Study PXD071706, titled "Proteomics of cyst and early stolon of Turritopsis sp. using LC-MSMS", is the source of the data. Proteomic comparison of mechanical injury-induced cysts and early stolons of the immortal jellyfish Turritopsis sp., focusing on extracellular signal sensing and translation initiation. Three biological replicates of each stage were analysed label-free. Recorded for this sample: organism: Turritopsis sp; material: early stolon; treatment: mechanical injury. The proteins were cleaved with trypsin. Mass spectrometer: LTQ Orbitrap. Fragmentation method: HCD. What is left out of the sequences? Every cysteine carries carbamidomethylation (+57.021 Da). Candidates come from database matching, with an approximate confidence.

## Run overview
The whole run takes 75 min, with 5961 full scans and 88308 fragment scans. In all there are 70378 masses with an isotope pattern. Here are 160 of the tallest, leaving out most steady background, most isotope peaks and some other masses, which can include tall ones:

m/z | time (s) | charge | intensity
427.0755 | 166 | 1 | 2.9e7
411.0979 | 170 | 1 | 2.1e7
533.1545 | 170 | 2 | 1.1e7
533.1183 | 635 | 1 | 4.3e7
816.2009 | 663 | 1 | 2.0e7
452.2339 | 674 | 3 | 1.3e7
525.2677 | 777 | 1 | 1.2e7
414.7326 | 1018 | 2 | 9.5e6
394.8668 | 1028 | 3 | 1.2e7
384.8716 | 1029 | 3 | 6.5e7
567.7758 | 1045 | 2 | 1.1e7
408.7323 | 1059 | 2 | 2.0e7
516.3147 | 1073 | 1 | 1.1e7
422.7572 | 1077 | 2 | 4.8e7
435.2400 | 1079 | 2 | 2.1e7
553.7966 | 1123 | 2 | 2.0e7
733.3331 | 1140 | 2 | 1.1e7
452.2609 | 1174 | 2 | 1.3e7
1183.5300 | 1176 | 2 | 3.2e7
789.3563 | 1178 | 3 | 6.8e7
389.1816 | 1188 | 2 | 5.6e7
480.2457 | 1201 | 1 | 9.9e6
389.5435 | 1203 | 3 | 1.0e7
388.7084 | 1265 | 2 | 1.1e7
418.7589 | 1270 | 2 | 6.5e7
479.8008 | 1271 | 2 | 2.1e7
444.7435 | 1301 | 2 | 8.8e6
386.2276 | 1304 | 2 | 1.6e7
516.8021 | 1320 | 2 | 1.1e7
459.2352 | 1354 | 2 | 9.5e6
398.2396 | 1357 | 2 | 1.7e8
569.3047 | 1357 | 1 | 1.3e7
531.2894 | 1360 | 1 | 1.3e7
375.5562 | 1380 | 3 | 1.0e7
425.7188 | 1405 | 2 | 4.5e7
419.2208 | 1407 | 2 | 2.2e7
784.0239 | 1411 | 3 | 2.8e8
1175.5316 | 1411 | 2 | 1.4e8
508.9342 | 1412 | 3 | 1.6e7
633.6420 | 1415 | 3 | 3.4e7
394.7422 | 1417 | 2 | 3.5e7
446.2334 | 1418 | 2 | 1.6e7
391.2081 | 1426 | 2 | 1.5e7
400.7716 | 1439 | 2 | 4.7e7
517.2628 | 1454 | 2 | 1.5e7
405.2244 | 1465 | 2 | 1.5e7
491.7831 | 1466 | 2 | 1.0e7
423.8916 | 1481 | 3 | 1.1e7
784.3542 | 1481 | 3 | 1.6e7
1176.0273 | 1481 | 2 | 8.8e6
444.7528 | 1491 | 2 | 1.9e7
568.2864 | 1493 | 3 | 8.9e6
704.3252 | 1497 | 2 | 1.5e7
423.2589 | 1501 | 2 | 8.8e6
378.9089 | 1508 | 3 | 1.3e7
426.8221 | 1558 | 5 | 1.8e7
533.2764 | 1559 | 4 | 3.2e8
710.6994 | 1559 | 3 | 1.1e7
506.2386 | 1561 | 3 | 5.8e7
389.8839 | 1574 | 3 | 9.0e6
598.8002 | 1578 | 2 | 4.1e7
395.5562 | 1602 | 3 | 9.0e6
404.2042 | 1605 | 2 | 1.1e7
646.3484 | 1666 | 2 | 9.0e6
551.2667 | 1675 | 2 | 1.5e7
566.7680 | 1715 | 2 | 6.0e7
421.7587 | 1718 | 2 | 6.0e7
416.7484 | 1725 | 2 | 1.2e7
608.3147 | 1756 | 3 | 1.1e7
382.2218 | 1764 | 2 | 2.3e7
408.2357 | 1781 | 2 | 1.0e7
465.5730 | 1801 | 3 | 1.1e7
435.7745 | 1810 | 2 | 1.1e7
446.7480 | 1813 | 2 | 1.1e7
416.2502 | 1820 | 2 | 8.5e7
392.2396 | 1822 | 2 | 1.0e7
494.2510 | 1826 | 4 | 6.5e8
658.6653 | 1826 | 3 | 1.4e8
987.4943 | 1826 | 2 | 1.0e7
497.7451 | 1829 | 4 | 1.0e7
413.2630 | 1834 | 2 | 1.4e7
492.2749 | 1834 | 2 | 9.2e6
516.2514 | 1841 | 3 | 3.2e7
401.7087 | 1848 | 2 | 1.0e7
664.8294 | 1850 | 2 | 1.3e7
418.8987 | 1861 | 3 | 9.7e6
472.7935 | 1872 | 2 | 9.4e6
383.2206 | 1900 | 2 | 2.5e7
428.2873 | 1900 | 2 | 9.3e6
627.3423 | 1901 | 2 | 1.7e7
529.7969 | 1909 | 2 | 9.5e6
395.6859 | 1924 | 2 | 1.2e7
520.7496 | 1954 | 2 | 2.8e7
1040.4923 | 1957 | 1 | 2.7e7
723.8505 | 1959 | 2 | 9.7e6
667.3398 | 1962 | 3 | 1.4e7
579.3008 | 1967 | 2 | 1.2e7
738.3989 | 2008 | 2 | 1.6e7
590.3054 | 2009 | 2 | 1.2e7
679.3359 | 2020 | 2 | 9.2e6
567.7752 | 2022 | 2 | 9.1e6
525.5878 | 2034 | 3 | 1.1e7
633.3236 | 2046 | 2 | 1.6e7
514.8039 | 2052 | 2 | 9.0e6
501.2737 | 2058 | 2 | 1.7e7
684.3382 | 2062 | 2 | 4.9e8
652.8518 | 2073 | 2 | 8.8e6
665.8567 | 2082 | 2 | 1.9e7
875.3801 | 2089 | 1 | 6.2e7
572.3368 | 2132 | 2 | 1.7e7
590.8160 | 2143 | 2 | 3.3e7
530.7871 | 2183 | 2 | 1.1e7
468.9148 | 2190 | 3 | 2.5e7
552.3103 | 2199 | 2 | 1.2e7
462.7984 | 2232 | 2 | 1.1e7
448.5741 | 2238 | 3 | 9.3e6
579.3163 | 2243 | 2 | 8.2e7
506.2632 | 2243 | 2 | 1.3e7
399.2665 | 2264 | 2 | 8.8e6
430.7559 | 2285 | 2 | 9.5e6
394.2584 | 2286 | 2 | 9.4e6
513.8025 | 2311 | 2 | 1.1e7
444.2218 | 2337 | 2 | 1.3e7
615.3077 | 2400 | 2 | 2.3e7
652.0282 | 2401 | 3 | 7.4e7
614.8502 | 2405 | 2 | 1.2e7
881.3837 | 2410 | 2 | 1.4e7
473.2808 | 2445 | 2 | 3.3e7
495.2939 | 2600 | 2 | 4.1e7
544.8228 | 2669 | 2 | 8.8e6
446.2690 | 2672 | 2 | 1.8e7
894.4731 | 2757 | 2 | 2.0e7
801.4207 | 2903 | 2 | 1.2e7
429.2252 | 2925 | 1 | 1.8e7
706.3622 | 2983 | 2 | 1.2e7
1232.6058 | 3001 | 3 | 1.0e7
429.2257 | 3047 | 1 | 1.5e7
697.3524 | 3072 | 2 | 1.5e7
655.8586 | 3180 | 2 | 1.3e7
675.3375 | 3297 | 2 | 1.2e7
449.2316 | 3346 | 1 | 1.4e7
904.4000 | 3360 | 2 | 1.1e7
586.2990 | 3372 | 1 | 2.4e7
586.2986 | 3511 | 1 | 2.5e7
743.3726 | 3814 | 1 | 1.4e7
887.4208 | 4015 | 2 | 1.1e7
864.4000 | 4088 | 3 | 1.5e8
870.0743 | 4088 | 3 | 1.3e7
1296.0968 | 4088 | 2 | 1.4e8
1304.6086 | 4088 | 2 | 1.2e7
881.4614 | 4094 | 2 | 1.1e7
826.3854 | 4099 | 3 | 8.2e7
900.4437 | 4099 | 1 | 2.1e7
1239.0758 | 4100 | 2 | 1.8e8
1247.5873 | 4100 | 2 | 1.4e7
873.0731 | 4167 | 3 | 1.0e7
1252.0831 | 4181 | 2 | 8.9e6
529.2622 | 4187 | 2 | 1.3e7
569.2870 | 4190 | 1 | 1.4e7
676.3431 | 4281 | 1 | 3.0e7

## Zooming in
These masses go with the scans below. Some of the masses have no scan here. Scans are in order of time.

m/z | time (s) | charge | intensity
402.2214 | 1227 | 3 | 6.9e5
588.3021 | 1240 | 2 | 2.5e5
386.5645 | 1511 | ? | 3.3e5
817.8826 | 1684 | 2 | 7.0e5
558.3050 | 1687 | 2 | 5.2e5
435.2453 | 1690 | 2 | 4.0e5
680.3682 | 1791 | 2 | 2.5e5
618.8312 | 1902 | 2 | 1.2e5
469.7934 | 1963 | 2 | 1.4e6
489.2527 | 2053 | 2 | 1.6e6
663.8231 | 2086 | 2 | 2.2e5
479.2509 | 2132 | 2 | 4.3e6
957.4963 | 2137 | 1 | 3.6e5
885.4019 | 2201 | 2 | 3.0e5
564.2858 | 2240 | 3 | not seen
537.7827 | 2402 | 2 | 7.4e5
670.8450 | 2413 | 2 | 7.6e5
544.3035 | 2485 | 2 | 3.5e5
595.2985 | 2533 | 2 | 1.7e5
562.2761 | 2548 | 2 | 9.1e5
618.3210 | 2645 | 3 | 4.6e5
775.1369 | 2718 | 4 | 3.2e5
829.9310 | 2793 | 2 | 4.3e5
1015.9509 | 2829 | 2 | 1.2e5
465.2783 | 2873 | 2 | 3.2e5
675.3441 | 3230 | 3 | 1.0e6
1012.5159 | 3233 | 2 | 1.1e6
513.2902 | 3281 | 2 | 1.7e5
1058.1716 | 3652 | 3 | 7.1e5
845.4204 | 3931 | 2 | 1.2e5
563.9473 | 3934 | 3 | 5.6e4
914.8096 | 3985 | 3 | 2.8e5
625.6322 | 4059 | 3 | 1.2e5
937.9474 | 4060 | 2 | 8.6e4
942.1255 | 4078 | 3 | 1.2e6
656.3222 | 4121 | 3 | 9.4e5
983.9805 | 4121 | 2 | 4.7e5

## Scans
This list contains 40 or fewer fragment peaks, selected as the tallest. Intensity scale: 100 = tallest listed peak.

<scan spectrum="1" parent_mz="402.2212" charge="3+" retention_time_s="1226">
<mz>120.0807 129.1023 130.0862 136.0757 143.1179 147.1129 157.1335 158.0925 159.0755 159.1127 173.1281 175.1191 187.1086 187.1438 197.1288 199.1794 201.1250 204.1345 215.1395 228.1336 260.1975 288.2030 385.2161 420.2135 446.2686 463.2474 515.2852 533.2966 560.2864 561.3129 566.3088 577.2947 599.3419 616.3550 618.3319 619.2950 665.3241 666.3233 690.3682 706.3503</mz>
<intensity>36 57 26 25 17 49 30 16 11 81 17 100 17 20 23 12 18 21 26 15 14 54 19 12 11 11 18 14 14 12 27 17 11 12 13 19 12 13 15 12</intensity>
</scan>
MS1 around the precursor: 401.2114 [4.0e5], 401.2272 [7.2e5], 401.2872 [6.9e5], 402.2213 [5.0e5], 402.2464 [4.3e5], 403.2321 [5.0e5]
Best candidate: KGDTILNSATGK
How sure: strong
Not ruled out: none in contention
Ion assignments:
ion	m/z
y(1)-H2O	129.1023
y(1)-NH3	130.0862
y(1)	147.1129
y(2)-NH3	187.1086
y(2)	204.1345
y(5)	463.2474
b(5)	515.2852
y(6)	577.2947
y(7)	690.3682

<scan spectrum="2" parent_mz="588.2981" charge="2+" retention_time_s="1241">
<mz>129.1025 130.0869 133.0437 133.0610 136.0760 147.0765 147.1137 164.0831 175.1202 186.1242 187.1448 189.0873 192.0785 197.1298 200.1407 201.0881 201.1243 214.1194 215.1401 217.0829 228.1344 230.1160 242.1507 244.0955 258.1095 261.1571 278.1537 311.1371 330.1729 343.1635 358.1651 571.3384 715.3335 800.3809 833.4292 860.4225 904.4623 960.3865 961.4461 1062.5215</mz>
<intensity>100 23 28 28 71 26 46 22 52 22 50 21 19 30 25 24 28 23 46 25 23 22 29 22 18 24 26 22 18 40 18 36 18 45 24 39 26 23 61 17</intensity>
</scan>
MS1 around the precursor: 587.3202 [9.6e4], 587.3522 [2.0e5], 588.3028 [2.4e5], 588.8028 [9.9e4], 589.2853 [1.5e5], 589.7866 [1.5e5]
Best candidate: ITTGAQDDLNK
How sure: very strong
Not ruled out: none in contention
Ion assignments:
ion	m/z
y(1)-H2O	129.1025
y(1)-NH3	130.0869
y(1)	147.1137
a(2)	187.1448
b(2)-H2O	197.1298
b(2)	215.1401
TGA internal	230.1160
y(2)	261.1571
DLN internal	343.1635
y(6)-NH3++	358.1651
y(6)-NH3	715.3335
y(8)	860.4225
y(9)	961.4461
y(10)	1062.5215

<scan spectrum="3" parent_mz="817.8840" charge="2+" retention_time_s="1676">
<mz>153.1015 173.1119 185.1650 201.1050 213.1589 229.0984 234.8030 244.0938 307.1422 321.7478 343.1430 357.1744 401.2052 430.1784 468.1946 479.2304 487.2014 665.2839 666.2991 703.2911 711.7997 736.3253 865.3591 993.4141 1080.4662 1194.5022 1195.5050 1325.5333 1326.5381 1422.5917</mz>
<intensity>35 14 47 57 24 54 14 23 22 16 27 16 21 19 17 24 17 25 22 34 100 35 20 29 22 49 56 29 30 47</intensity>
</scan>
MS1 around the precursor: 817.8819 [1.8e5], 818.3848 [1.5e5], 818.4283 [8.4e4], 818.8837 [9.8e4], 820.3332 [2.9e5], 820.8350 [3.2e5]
Best candidate: VLPMNSGAEGGE(+14.02)TACK
How sure: moderate
Not ruled out: none in contention
Ion assignments:
ion	m/z
a(2)	185.1650
PM-CO internal	201.1050
b(2)	213.1589
PM internal	229.0984
EGG internal	244.0938
y(2)	307.1422
PMN internal	343.1430
y(4)	479.2304
y(14)-NH3++	703.2911
y(14)++	711.7997
y(7)	736.3253
y(8)	865.3591
y(10)	993.4141
y(11)	1080.4662
y(12)	1194.5022
y(12) isotope	1195.5050
y(13)	1325.5333
y(13) isotope	1326.5381
y(14)	1422.5917

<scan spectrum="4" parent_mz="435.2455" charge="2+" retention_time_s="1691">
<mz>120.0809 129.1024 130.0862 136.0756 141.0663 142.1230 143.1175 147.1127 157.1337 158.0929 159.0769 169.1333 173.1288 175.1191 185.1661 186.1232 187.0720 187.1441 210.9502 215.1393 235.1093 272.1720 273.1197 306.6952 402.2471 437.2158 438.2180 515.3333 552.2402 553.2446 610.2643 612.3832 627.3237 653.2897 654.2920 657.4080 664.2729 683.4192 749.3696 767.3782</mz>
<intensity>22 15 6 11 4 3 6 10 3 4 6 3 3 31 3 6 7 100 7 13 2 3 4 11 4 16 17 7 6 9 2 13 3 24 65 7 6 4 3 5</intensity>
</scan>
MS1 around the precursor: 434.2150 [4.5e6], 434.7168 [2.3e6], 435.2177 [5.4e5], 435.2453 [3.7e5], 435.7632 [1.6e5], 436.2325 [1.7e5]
Best candidate: ADAPLNIR
How sure: very strong
Not ruled out: none in contention
Ion assignments:
ion	m/z
y(1)-NH3	158.0929
a(2)	159.0769
y(1)	175.1191
b(2)	187.0720
y(5)++	306.6952
y(3)	402.2471
y(4)	515.3333
y(5)	612.3832
y(6)	683.4192

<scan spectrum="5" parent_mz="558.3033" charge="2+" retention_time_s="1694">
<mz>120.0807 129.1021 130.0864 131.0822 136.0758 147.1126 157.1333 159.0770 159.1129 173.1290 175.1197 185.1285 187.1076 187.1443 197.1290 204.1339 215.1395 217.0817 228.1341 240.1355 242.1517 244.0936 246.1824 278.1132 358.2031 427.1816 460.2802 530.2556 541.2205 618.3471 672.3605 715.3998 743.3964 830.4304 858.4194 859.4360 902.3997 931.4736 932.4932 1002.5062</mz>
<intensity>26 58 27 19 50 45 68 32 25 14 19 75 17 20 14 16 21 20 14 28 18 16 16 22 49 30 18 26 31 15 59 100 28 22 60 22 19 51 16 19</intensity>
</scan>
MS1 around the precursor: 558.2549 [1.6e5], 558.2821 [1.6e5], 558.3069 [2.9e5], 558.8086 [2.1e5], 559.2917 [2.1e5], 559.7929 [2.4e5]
Best candidate: LATDPTEQLK
How sure: very strong
Not ruled out: none in contention
Ion assignments:
ion	m/z
y(1)-H2O	129.1021
y(1)-NH3	130.0864
y(1)	147.1126
a(2)	157.1333
b(2)	185.1285
y(6)++	358.2031
y(5)	618.3471
y(6)	715.3998
y(7)	830.4304
y(8)	931.4736
y(9)	1002.5062

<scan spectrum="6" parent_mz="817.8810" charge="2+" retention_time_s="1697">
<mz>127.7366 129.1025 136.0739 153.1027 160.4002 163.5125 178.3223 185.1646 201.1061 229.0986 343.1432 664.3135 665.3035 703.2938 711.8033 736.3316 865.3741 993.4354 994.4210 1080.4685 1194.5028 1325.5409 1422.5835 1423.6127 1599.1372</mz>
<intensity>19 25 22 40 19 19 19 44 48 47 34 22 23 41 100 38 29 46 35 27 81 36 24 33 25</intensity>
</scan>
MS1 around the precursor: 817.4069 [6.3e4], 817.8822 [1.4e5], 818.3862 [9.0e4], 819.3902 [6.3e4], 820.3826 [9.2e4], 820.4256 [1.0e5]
Best candidate: VLPMNSGAEGGE(+14.02)TACK
How sure: very weak
Not ruled out: none in contention
Ion assignments:
ion	m/z
y(1)-H2O	129.1025
a(2)	185.1646
PM-CO internal	201.1061
PM internal	229.0986
PMN internal	343.1432
y(14)-NH3++	703.2938
y(14)++	711.8033
y(7)	736.3316
y(8)	865.3741
y(10)	993.4354
y(11)	1080.4685
y(12)	1194.5028
y(13)	1325.5409
y(14)	1422.5835

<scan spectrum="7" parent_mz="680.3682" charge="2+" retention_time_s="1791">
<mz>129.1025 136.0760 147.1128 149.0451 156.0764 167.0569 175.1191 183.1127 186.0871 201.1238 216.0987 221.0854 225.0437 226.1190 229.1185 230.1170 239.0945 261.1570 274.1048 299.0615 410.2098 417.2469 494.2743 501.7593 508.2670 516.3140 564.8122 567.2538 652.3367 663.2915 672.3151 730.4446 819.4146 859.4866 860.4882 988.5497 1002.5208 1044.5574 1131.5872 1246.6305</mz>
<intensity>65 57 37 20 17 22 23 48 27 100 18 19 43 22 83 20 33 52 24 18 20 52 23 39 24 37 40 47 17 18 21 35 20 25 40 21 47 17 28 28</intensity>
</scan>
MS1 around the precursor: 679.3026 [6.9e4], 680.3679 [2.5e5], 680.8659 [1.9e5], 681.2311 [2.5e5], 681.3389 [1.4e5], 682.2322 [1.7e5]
Best candidate: IDSGQETIVGVNK
How sure: very strong
Not ruled out: none in contention
Ion assignments:
ion	m/z
y(1)-H2O	129.1025
y(1)	147.1128
a(2)	201.1238
b(2)	229.1185
y(2)	261.1570
y(4)	417.2469
y(9)++	494.2743
y(5)	516.3140
y(7)	730.4446
y(8)	859.4866
y(10)	1044.5574
y(11)	1131.5872
y(12)	1246.6305

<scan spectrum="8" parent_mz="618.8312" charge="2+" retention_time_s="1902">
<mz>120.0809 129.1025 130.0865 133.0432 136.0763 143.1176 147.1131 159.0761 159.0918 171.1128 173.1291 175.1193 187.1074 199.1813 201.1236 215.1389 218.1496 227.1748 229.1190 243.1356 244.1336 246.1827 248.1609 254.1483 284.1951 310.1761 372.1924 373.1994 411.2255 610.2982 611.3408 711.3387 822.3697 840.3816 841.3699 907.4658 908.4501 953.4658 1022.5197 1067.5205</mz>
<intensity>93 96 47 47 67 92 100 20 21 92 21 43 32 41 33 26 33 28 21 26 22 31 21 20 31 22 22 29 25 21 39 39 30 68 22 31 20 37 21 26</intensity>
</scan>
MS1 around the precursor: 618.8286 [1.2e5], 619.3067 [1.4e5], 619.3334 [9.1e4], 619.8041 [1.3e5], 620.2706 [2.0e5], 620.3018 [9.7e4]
Best candidate: no peptide assigned

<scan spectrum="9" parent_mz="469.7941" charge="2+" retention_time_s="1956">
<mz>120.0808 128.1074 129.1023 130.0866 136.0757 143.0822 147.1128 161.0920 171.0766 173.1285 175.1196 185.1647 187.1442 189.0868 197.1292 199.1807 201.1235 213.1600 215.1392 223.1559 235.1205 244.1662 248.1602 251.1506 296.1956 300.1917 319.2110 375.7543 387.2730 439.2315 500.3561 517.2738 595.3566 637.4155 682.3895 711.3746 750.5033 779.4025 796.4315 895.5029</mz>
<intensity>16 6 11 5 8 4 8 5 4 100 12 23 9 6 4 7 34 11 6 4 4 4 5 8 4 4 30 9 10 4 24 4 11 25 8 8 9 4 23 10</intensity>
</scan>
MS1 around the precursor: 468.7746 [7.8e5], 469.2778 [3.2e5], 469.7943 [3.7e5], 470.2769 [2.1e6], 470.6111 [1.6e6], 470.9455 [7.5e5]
Best candidate: STLHLVLR
How sure: weak
Not ruled out: STIHLVLR - very weak; STLHLVIR - very weak
The I/L forms fit the peaks equally well.
Ion assignments under the best match:
ion	m/z
a(2)	161.0920
b(2)-H2O	171.0766
y(1)	175.1196
b(2)	189.0868
y(5)++	319.2110
y(6)++	375.7543
y(3)	387.2730
b(4)	439.2315
y(4)	500.3561
y(5)	637.4155
y(6)	750.5033

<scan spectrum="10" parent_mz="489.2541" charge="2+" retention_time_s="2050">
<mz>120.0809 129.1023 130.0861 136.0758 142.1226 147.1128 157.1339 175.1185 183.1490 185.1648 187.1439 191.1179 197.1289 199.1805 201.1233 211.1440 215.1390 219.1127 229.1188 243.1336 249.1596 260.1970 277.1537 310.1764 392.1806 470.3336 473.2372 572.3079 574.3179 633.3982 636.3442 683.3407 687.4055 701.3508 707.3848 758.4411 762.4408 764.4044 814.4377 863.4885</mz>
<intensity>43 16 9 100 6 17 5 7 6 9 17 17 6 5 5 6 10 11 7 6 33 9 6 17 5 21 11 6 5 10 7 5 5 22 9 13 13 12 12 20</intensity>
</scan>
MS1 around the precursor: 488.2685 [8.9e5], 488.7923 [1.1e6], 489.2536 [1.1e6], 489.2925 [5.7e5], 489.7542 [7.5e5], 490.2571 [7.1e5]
Best candidate: YLEVYYK
How sure: very strong
Not ruled out: none in contention
Ion assignments:
ion	m/z
y(1)-H2O	129.1023
y(1)-NH3	130.0861
immonium Y	136.0758
y(1)	147.1128
EV-CO internal	201.1233
LE-CO internal	215.1390
EV internal	229.1188
LE internal	243.1336
a(2)	249.1596
b(2)	277.1537
y(2)	310.1764
EVY internal	392.1806
y(3)	473.2372
y(4)	572.3079
y(5)-H2O	683.3407
y(5)	701.3508
y(6)	814.4377

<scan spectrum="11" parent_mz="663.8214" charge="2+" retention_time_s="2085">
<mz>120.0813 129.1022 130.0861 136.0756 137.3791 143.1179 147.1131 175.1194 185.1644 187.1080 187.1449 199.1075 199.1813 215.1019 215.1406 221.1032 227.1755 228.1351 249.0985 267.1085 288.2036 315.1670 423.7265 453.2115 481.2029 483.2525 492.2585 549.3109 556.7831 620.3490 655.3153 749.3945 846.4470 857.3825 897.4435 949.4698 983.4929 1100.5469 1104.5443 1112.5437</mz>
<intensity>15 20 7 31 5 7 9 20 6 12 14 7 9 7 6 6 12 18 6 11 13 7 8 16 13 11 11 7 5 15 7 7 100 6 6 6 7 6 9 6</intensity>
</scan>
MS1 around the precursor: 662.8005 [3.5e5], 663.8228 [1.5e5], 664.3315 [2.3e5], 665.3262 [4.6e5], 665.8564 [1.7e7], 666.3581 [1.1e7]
Best candidate: DVEHPEAGVAFR
How sure: very strong
Not ruled out: none in contention
Ion assignments:
ion	m/z
immonium F	120.0813
y(1)	175.1194
a(2)	187.1080
b(2)	215.1019
AGV internal	228.1351
EH-H2O internal	249.0985
EH internal	267.1085
y(8)++	423.7265
a(4)	453.2115
b(4)	481.2029
y(9)-H2O++	483.2525
y(9)++	492.2585
y(5)	549.3109
y(10)++	556.7831
y(6)	620.3490
precursor-NH3++	655.3153
y(7)	749.3945
y(8)	846.4470
y(9)	983.4929
y(10)	1112.5437

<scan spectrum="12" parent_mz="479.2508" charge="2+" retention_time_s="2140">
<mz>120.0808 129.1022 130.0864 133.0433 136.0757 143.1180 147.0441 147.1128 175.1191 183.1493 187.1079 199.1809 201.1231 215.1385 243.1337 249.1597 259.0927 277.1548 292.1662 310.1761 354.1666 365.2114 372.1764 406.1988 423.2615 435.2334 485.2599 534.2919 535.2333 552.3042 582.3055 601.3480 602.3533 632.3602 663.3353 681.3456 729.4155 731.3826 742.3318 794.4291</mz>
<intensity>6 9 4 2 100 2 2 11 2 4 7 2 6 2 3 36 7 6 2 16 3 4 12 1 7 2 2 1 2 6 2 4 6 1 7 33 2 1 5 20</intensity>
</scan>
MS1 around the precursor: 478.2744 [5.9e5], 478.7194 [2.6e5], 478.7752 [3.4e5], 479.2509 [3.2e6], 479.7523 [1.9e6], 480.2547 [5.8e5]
Best candidate: YLEELYK
How sure: very strong
Not ruled out: none in contention
Ion assignments:
ion	m/z
y(1)-H2O	129.1022
y(1)-NH3	130.0864
immonium Y	136.0757
y(1)	147.1128
LE-CO internal	215.1385
LE internal	243.1337
a(2)	249.1597
EE internal	259.0927
b(2)	277.1548
y(2)-H2O	292.1662
y(2)	310.1761
LEE-H2O internal	354.1666
LEE internal	372.1764
b(3)	406.1988
y(3)	423.2615
LEEL internal	485.2599
y(4)-H2O	534.2919
y(4)	552.3042
y(5)-H2O	663.3353
y(5)	681.3456
y(6)	794.4291

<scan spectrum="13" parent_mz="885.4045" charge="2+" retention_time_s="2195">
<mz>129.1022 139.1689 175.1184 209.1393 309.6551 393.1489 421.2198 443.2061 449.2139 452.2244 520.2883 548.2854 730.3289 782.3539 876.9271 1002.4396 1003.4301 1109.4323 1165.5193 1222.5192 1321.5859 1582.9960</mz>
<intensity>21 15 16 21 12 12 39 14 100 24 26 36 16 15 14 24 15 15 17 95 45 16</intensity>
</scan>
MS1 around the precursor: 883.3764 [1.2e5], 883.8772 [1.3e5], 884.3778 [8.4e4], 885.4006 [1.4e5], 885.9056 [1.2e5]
Best candidate: (-17.03)-QTVHVGYGYASGDNYR
How sure: strong
Not ruled out: none in contention
Ion assignments:
ion	m/z
y(1)	175.1184
a(4)	421.2198
b(4)	449.2139
y(3)	452.2244
a(5)	520.2883
b(5)	548.2854
y(7)	782.3539
y(9)	1002.4396
y(11)	1222.5192
y(12)	1321.5859

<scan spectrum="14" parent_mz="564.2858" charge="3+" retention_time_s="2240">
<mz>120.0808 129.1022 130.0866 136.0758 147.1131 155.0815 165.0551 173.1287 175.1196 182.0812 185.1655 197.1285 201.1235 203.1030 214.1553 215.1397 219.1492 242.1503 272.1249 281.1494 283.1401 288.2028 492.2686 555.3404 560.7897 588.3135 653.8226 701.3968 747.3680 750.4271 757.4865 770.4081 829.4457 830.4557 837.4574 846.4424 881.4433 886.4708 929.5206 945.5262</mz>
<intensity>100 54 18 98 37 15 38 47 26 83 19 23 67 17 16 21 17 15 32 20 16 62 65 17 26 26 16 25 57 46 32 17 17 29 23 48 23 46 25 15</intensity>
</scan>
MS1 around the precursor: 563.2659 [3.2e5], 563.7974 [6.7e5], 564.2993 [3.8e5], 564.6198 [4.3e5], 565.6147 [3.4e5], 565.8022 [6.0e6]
Best candidate: GDVIADGPESPHDILR
How sure: strong
Not ruled out: none in contention
Ion assignments:
ion	m/z
y(1)	175.1196
b(3)	272.1249
y(2)	288.2028
y(10)++	560.7897
y(12)++	653.8226
y(6)	750.4271
y(7)	837.4574

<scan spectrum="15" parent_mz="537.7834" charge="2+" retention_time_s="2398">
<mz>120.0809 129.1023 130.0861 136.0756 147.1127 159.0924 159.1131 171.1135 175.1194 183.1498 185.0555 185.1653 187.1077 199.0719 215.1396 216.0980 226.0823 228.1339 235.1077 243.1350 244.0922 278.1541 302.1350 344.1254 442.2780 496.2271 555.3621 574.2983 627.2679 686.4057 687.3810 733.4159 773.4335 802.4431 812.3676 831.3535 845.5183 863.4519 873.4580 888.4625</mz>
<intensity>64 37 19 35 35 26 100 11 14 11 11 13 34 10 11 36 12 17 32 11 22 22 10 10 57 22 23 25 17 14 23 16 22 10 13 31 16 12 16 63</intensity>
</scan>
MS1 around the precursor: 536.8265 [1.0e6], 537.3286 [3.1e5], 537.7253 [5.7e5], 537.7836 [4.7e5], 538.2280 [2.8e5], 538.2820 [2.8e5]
Best candidate: SVDSMIPIGR
How sure: very strong
Not ruled out: none in contention
Ion assignments:
ion	m/z
a(2)	159.1131
y(1)	175.1194
b(2)	187.1077
b(3)	302.1350
y(4)	442.2780
y(5)	555.3621
y(6)	686.4057
y(7)	773.4335
y(8)	888.4625

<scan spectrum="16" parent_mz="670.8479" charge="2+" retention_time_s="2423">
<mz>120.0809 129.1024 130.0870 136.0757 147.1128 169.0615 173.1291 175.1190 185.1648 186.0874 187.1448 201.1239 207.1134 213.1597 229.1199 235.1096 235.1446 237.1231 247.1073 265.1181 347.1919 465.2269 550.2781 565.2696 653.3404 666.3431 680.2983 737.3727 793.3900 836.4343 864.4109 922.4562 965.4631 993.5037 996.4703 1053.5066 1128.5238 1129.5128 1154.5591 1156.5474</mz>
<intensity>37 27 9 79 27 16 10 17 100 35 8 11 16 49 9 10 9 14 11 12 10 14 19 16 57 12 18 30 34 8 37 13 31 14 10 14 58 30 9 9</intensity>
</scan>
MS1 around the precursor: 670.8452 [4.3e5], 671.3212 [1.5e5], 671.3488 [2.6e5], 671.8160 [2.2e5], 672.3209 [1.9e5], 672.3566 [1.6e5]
Best candidate: IVYTALDSMAEK
How sure: very strong
Not ruled out: none in contention
Ion assignments:
ion	m/z
y(1)-H2O	129.1024
y(1)-NH3	130.0870
immonium Y	136.0757
y(1)	147.1128
a(2)	185.1648
LD-CO internal	201.1239
b(2)	213.1597
LD internal	229.1199
YT-CO internal	237.1231
YT-H2O internal	247.1073
YT internal	265.1181
y(3)	347.1919
y(5)	565.2696
y(6)	680.2983
y(8)	864.4109
y(9)	965.4631
y(10)	1128.5238

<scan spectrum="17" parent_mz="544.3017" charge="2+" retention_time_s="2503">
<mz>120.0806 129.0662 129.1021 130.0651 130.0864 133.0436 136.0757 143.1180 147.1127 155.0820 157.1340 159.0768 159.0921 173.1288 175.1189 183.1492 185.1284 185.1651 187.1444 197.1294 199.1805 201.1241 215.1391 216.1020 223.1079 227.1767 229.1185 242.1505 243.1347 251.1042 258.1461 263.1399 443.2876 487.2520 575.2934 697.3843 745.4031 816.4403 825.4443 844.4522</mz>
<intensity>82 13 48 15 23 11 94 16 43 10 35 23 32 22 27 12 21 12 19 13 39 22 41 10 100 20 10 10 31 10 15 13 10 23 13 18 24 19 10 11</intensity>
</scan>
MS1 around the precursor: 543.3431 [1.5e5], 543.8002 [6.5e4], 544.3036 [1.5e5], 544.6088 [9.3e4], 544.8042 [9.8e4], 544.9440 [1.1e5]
Best candidate: IEFPLPDQK as its M+1 isotope
How sure: very strong
Not ruled out: none in contention
Ion assignments:
ion	m/z
immonium F	120.0806
y(1)-H2O	129.1021
y(1)-NH3	130.0864
y(1)	147.1127
a(2)	215.1391
b(2)	243.1347
y(2)-NH3	258.1461
b(4)	487.2520
b(6)	697.3843
y(7)	844.4522

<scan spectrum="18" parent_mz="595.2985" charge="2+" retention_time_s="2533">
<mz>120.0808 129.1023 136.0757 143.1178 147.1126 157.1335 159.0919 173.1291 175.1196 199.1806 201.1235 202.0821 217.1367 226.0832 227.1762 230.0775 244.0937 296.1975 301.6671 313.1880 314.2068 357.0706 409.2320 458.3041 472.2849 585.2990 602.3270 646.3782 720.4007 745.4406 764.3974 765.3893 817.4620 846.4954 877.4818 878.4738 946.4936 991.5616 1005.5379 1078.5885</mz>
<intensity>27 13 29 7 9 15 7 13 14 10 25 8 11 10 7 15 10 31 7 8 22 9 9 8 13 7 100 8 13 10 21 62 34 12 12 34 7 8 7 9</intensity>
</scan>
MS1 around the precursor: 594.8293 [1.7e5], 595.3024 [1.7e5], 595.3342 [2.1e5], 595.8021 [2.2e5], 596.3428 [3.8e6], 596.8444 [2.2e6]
Best candidate: ENEPFDVALR
How sure: very strong
Not ruled out: none in contention
Ion assignments:
ion	m/z
immonium F	120.0808
y(1)	175.1196
b(2)-H2O	226.0832
b(2)	244.0937
y(7)++	409.2320
y(4)	458.3041
y(6)	720.4007
y(7)	817.4620
y(8)	946.4936

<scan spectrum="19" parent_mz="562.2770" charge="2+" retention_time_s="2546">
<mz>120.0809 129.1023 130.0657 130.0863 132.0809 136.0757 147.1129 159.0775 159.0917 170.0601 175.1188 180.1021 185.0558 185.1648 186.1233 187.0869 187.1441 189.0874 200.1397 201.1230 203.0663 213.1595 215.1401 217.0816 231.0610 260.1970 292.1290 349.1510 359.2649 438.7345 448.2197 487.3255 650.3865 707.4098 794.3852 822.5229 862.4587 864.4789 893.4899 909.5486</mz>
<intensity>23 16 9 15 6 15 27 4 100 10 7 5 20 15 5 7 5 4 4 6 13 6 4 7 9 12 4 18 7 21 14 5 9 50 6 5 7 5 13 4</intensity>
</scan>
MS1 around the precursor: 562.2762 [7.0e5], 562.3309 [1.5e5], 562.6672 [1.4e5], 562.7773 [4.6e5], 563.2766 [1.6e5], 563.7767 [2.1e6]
Best candidate: DDWGYQVIK
How sure: very strong
Not ruled out: none in contention
Ion assignments:
ion	m/z
y(1)-H2O	129.1023
y(1)-NH3	130.0863
immonium Y	136.0757
y(1)	147.1129
immonium W	159.0917
VI-CO internal	185.1648
a(2)	203.0663
VI internal	213.1595
b(2)	231.0610
y(2)	260.1970
YQ internal	292.1290
GYQ internal	349.1510
y(3)	359.2649
y(7)-NH3++	438.7345
GYQV internal	448.2197
y(4)	487.3255
y(5)	650.3865
y(6)	707.4098
y(7)	893.4899

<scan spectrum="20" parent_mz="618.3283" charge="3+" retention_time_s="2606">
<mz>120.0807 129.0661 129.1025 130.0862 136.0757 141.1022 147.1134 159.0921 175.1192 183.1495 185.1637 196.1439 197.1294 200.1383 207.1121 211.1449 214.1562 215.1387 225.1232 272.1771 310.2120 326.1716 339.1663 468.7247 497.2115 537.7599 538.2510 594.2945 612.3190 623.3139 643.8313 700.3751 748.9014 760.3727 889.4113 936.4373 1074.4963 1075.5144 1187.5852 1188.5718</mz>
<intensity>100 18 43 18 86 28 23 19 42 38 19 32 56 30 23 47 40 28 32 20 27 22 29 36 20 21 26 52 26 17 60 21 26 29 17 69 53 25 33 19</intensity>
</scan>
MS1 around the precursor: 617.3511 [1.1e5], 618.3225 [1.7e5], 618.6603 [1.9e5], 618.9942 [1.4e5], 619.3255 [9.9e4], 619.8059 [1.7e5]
Best candidate: unidentified

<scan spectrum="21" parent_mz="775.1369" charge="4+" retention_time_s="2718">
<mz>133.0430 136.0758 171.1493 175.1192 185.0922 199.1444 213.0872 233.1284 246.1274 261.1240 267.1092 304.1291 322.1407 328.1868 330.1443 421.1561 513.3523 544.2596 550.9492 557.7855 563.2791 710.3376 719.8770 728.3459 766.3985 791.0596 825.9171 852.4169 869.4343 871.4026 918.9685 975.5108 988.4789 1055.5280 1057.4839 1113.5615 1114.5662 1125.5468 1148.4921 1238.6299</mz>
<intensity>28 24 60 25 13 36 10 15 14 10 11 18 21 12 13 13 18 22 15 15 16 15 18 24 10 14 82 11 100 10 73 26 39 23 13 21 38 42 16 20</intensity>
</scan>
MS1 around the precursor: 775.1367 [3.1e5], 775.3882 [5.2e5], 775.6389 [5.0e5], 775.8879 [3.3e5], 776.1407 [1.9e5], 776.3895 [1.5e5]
Best candidate: unidentified

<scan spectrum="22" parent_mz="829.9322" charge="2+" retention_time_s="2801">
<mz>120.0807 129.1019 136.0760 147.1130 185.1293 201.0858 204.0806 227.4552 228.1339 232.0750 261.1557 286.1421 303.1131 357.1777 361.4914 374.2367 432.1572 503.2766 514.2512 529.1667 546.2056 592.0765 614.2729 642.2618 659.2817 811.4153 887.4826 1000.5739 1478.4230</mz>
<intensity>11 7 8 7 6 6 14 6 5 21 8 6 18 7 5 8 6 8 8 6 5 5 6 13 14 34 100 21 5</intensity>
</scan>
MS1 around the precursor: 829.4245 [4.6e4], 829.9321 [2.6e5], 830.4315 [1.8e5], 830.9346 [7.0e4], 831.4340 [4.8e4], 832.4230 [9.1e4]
Best candidate: CAAENLIPSTVELGGK
How sure: very strong
Not ruled out: none in contention
Ion assignments:
ion	m/z
y(1)-H2O	129.1019
y(1)	147.1130
AE internal	201.0858
a(2)	204.0806
NL internal	228.1339
b(2)	232.0750
y(3)	261.1557
PST internal	286.1421
b(3)	303.1131
ENL internal	357.1777
y(4)	374.2367
b(4)	432.1572
y(5)	503.2766
PSTVE internal	514.2512
b(5)-NH3	529.1667
b(5)	546.2056
b(6)-NH3	642.2618
b(6)	659.2817
y(9)	887.4826
y(10)	1000.5739

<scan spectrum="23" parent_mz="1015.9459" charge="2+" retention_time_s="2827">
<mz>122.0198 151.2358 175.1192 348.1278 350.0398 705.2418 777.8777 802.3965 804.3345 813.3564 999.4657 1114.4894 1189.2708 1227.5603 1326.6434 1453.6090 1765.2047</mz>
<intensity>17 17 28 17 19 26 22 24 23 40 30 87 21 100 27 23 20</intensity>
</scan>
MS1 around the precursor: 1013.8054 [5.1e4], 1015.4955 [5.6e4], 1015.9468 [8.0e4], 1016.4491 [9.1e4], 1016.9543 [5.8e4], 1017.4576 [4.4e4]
Best candidate: TDMENNVIVSDYTQMDR
How sure: moderate
Not ruled out: TDMDNQVIVSDYTQMDR - very weak
The evidence is split between these peptides.
Ion assignments under the best match:
ion	m/z
y(1)	175.1192
b(3)	348.1278
b(6)	705.2418
y(13)++	777.8777
b(7)	804.3345
y(6)	813.3564
b(9)-NH3	999.4657
y(9)	1114.4894
y(10)	1227.5603
y(11)	1326.6434

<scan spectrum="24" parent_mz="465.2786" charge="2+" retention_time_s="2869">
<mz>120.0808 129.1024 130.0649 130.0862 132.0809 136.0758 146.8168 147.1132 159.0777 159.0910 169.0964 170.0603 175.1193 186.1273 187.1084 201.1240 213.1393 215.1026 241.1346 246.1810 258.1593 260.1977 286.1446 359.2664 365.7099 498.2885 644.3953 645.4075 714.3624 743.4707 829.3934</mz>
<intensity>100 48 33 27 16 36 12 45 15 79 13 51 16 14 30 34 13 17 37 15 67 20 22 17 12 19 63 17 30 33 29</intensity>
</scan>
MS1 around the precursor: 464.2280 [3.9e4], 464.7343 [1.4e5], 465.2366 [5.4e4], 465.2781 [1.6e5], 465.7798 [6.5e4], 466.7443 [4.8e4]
Best candidate: no confident match

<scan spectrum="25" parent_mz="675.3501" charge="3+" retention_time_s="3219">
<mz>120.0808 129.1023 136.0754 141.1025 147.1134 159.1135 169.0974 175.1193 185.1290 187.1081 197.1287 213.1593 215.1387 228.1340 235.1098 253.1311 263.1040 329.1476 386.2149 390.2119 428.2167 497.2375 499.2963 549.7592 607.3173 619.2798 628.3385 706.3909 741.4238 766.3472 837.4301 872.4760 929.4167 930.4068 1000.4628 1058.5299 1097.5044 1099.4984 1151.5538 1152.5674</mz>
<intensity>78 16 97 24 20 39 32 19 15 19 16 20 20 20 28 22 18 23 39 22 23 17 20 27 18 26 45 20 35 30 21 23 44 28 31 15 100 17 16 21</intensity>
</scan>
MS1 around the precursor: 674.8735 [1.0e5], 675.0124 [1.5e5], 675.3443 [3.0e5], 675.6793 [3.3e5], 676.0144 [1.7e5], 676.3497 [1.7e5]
Best candidate: IHGLADVMQGEMIELPGGR as its M+1 isotope
How sure: very strong
Not ruled out: none in contention
Ion assignments:
ion	m/z
y(1)	175.1193
y(4)	386.2149
y(8)-NH3++	428.2167
y(5)	499.2963
b(6)	607.3173
y(6)	628.3385
b(7)	706.3909
y(7)	741.4238
b(8)	837.4301
y(8)	872.4760
y(10)	1058.5299
b(11)	1151.5538
b(11) isotope	1152.5674

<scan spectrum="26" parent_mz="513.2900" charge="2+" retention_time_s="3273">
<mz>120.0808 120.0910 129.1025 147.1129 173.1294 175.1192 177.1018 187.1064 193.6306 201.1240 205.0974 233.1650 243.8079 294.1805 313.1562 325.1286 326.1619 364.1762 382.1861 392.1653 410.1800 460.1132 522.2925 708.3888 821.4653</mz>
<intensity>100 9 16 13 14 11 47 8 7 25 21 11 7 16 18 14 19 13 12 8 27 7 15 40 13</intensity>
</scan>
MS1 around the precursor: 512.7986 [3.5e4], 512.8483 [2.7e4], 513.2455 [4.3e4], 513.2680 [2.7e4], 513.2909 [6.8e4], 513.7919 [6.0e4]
Best candidate: GFISVLDFK
How sure: strong
Not ruled out: none in contention
Ion assignments:
ion	m/z
immonium F	120.0808
y(1)-H2O	129.1025
y(1)	147.1129
IS-CO internal	173.1294
a(2)	177.1018
SV internal	187.1064
IS internal	201.1240
b(2)	205.0974
y(2)	294.1805
y(4)	522.2925
y(6)	708.3888
y(7)	821.4653

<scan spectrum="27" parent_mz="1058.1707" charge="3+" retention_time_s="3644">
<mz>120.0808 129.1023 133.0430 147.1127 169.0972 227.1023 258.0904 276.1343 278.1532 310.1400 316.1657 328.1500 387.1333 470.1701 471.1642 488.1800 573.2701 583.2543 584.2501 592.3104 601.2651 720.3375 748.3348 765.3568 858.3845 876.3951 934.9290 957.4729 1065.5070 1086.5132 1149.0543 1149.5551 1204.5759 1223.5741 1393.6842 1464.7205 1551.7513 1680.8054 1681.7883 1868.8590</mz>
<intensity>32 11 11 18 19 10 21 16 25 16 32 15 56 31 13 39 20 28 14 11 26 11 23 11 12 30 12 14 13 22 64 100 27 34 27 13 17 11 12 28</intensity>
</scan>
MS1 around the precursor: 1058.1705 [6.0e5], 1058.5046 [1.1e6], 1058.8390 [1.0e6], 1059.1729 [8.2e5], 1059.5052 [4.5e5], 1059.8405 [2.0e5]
Best candidate: CPEVLFQPSFVGM(+15.99)EAAGIHETTYNSIMK
How sure: strong
Not ruled out: none in contention
Ion assignments:
ion	m/z
immonium F	120.0808
y(1)-H2O	129.1023
a(1)	133.0430
y(1)	147.1127
b(2)	258.0904
y(2)	278.1532
b(3)	387.1333
y(5)	592.3104
y(17)++	934.9290
y(8)	957.4729
y(9)	1086.5132
y(10)	1223.5741
y(12)	1393.6842
y(13)	1464.7205
y(17)	1868.8590

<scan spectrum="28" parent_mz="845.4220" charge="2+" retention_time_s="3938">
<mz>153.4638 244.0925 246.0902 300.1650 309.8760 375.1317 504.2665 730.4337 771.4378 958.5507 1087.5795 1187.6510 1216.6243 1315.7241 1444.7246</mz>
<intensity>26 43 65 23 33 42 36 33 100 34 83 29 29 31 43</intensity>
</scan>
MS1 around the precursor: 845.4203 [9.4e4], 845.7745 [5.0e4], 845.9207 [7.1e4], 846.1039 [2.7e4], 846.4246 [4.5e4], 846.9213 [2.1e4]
Best candidate: MNEEVEDLLLDLEK
How sure: strong
Not ruled out: none in contention
Ion assignments:
ion	m/z
NE internal	244.0925
b(2)	246.0902
b(3)	375.1317
y(4)	504.2665
y(6)	730.4337
y(8)	958.5507
y(9)	1087.5795
y(11)	1315.7241
y(12)	1444.7246

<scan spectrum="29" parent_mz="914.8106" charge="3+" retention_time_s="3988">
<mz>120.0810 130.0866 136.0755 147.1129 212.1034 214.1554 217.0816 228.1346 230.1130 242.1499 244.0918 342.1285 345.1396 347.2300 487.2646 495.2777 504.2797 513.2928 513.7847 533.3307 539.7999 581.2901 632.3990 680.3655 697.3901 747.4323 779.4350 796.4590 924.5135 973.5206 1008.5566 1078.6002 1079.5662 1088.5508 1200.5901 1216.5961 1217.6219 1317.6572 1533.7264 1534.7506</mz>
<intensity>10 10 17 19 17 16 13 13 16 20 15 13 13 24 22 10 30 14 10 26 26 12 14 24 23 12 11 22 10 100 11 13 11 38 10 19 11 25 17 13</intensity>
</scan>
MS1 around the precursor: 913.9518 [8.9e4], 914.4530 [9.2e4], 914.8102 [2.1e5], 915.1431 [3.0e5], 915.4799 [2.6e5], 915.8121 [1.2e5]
Best candidate: QLIDQVVQTALSETQDPEDVSVTVK
How sure: very strong
Not ruled out: none in contention
Ion assignments:
ion	m/z
y(1)-NH3	130.0866
y(1)	147.1129
QT-H2O internal	212.1034
a(2)	214.1554
SE internal	217.0816
QV internal	228.1346
QT internal	230.1130
b(2)	242.1499
DQ internal	244.0918
DPE internal	342.1285
TQD internal	345.1396
y(3)	347.2300
y(9)++	487.2646
y(5)	533.3307
b(5)-NH3	581.2901
y(6)	632.3990
b(6)-NH3	680.3655
b(6)	697.3901
y(7)	747.4323
b(7)-NH3	779.4350
b(7)	796.4590
b(8)	924.5135
y(9)	973.5206
b(10)-H2O	1078.6002
b(10)-NH3	1079.5662
y(10)	1088.5508
y(12)	1317.6572
y(14)	1533.7264

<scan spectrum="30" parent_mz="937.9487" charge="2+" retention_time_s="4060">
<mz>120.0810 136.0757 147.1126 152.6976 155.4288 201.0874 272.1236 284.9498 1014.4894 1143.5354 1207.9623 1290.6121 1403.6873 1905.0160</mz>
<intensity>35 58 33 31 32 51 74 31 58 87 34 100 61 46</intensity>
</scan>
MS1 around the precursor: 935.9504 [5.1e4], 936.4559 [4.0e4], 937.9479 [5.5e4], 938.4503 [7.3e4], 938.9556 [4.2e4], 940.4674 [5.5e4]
Best candidate: EAAEALFESLFFSEER
How sure: strong
Not ruled out: none in contention
Ion assignments:
ion	m/z
immonium F	120.0810
b(2)	201.0874
b(3)	272.1236
y(8)	1014.4894
y(9)	1143.5354
y(10)	1290.6121
y(11)	1403.6873

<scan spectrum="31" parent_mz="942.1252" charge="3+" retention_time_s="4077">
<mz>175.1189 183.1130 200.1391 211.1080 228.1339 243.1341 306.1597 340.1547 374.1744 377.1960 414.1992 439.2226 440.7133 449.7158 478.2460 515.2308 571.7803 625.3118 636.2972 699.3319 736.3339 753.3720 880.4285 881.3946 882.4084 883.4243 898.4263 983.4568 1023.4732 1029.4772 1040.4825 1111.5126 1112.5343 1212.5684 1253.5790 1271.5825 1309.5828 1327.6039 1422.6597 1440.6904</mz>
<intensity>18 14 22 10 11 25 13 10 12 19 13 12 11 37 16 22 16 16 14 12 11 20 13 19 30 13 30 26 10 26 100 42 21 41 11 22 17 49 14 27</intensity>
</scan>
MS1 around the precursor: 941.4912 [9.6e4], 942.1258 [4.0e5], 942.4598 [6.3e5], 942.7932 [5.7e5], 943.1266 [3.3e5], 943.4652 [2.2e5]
Best candidate: QVEVDGAQAMLEILDTAGTEQFTAMR
How sure: very strong
Not ruled out: none in contention
Ion assignments:
ion	m/z
y(1)	175.1189
a(2)	200.1391
b(2)-NH3	211.1080
b(2)	228.1339
LE internal	243.1341
y(2)	306.1597
b(3)-NH3	340.1547
MLE internal	374.1744
y(3)	377.1960
b(4)-NH3	439.2226
y(4)	478.2460
y(5)	625.3118
b(7)	699.3319
y(6)	753.3720
b(9)-NH3	881.3946
y(7)	882.4084
b(9)	898.4263
y(8)	983.4568
b(10)	1029.4772
y(9)	1040.4825
y(10)	1111.5126
y(11)	1212.5684
b(12)-H2O	1253.5790
b(12)	1271.5825
y(12)-H2O	1309.5828
y(12)	1327.6039
y(13)-H2O	1422.6597
y(13)	1440.6904

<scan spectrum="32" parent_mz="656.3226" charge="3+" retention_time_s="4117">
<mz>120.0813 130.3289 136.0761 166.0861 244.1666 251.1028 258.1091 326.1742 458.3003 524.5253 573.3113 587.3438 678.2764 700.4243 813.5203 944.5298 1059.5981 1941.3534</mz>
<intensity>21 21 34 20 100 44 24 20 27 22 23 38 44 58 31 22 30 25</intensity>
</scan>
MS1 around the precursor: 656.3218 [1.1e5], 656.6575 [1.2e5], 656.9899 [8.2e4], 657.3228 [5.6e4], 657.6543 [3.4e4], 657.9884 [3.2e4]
Best candidate: EYQDAAMVDMLLETLPK
How sure: strong
Not ruled out: none in contention
Ion assignments:
ion	m/z
immonium Y	136.0761
y(2)	244.1666
DAA internal	258.1091
y(4)	458.3003
y(5)	587.3438
b(6)	678.2764
y(6)	700.4243
y(7)	813.5203

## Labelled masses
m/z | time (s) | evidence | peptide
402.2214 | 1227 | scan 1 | KGDTILNSATGK
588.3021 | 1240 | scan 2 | ITTGAQDDLNK
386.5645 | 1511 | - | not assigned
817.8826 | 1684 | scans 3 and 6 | VLPMNSGAEGGE(+14.02)TACK (uncertain)
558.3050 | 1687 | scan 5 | LATDPTEQLK
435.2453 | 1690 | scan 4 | ADAPLNIR
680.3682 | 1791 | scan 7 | IDSGQETIVGVNK
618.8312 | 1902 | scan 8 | not assigned
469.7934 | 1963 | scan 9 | STLHLVLR (I or L uncertain)
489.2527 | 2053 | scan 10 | YLEVYYK
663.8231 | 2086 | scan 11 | DVEHPEAGVAFR
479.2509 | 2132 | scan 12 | YLEELYK
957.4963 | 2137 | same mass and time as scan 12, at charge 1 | YLEELYK
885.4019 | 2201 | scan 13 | (-17.03)-QTVHVGYGYASGDNYR
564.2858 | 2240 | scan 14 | GDVIADGPESPHDILR
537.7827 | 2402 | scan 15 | SVDSMIPIGR
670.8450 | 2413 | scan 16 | IVYTALDSMAEK
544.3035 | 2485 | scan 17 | IEFPLPDQK as its M+1 isotope
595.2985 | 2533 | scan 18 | ENEPFDVALR
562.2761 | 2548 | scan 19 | DDWGYQVIK
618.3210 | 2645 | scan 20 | not assigned
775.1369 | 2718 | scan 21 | not assigned
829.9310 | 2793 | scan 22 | CAAENLIPSTVELGGK
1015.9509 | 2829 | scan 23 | TDMENNVIVSDYTQMDR (uncertain)
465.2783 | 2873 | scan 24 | not assigned
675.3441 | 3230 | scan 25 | IHGLADVMQGEMIELPGGR as its M+1 isotope
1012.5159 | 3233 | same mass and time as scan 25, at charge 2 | IHGLADVMQGEMIELPGGR as its M+1 isotope
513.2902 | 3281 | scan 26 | GFISVLDFK
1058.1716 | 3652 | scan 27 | CPEVLFQPSFVGM(+15.99)EAAGIHETTYNSIMK
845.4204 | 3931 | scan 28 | MNEEVEDLLLDLEK
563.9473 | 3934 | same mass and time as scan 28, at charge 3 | MNEEVEDLLLDLEK
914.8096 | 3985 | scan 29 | QLIDQVVQTALSETQDPEDVSVTVK
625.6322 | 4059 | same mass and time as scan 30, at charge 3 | EAAEALFESLFFSEER
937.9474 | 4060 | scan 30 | EAAEALFESLFFSEER
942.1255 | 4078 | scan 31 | QVEVDGAQAMLEILDTAGTEQFTAMR
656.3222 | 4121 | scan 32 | EYQDAAMVDMLLETLPK
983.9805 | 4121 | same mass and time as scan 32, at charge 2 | EYQDAAMVDMLLETLPK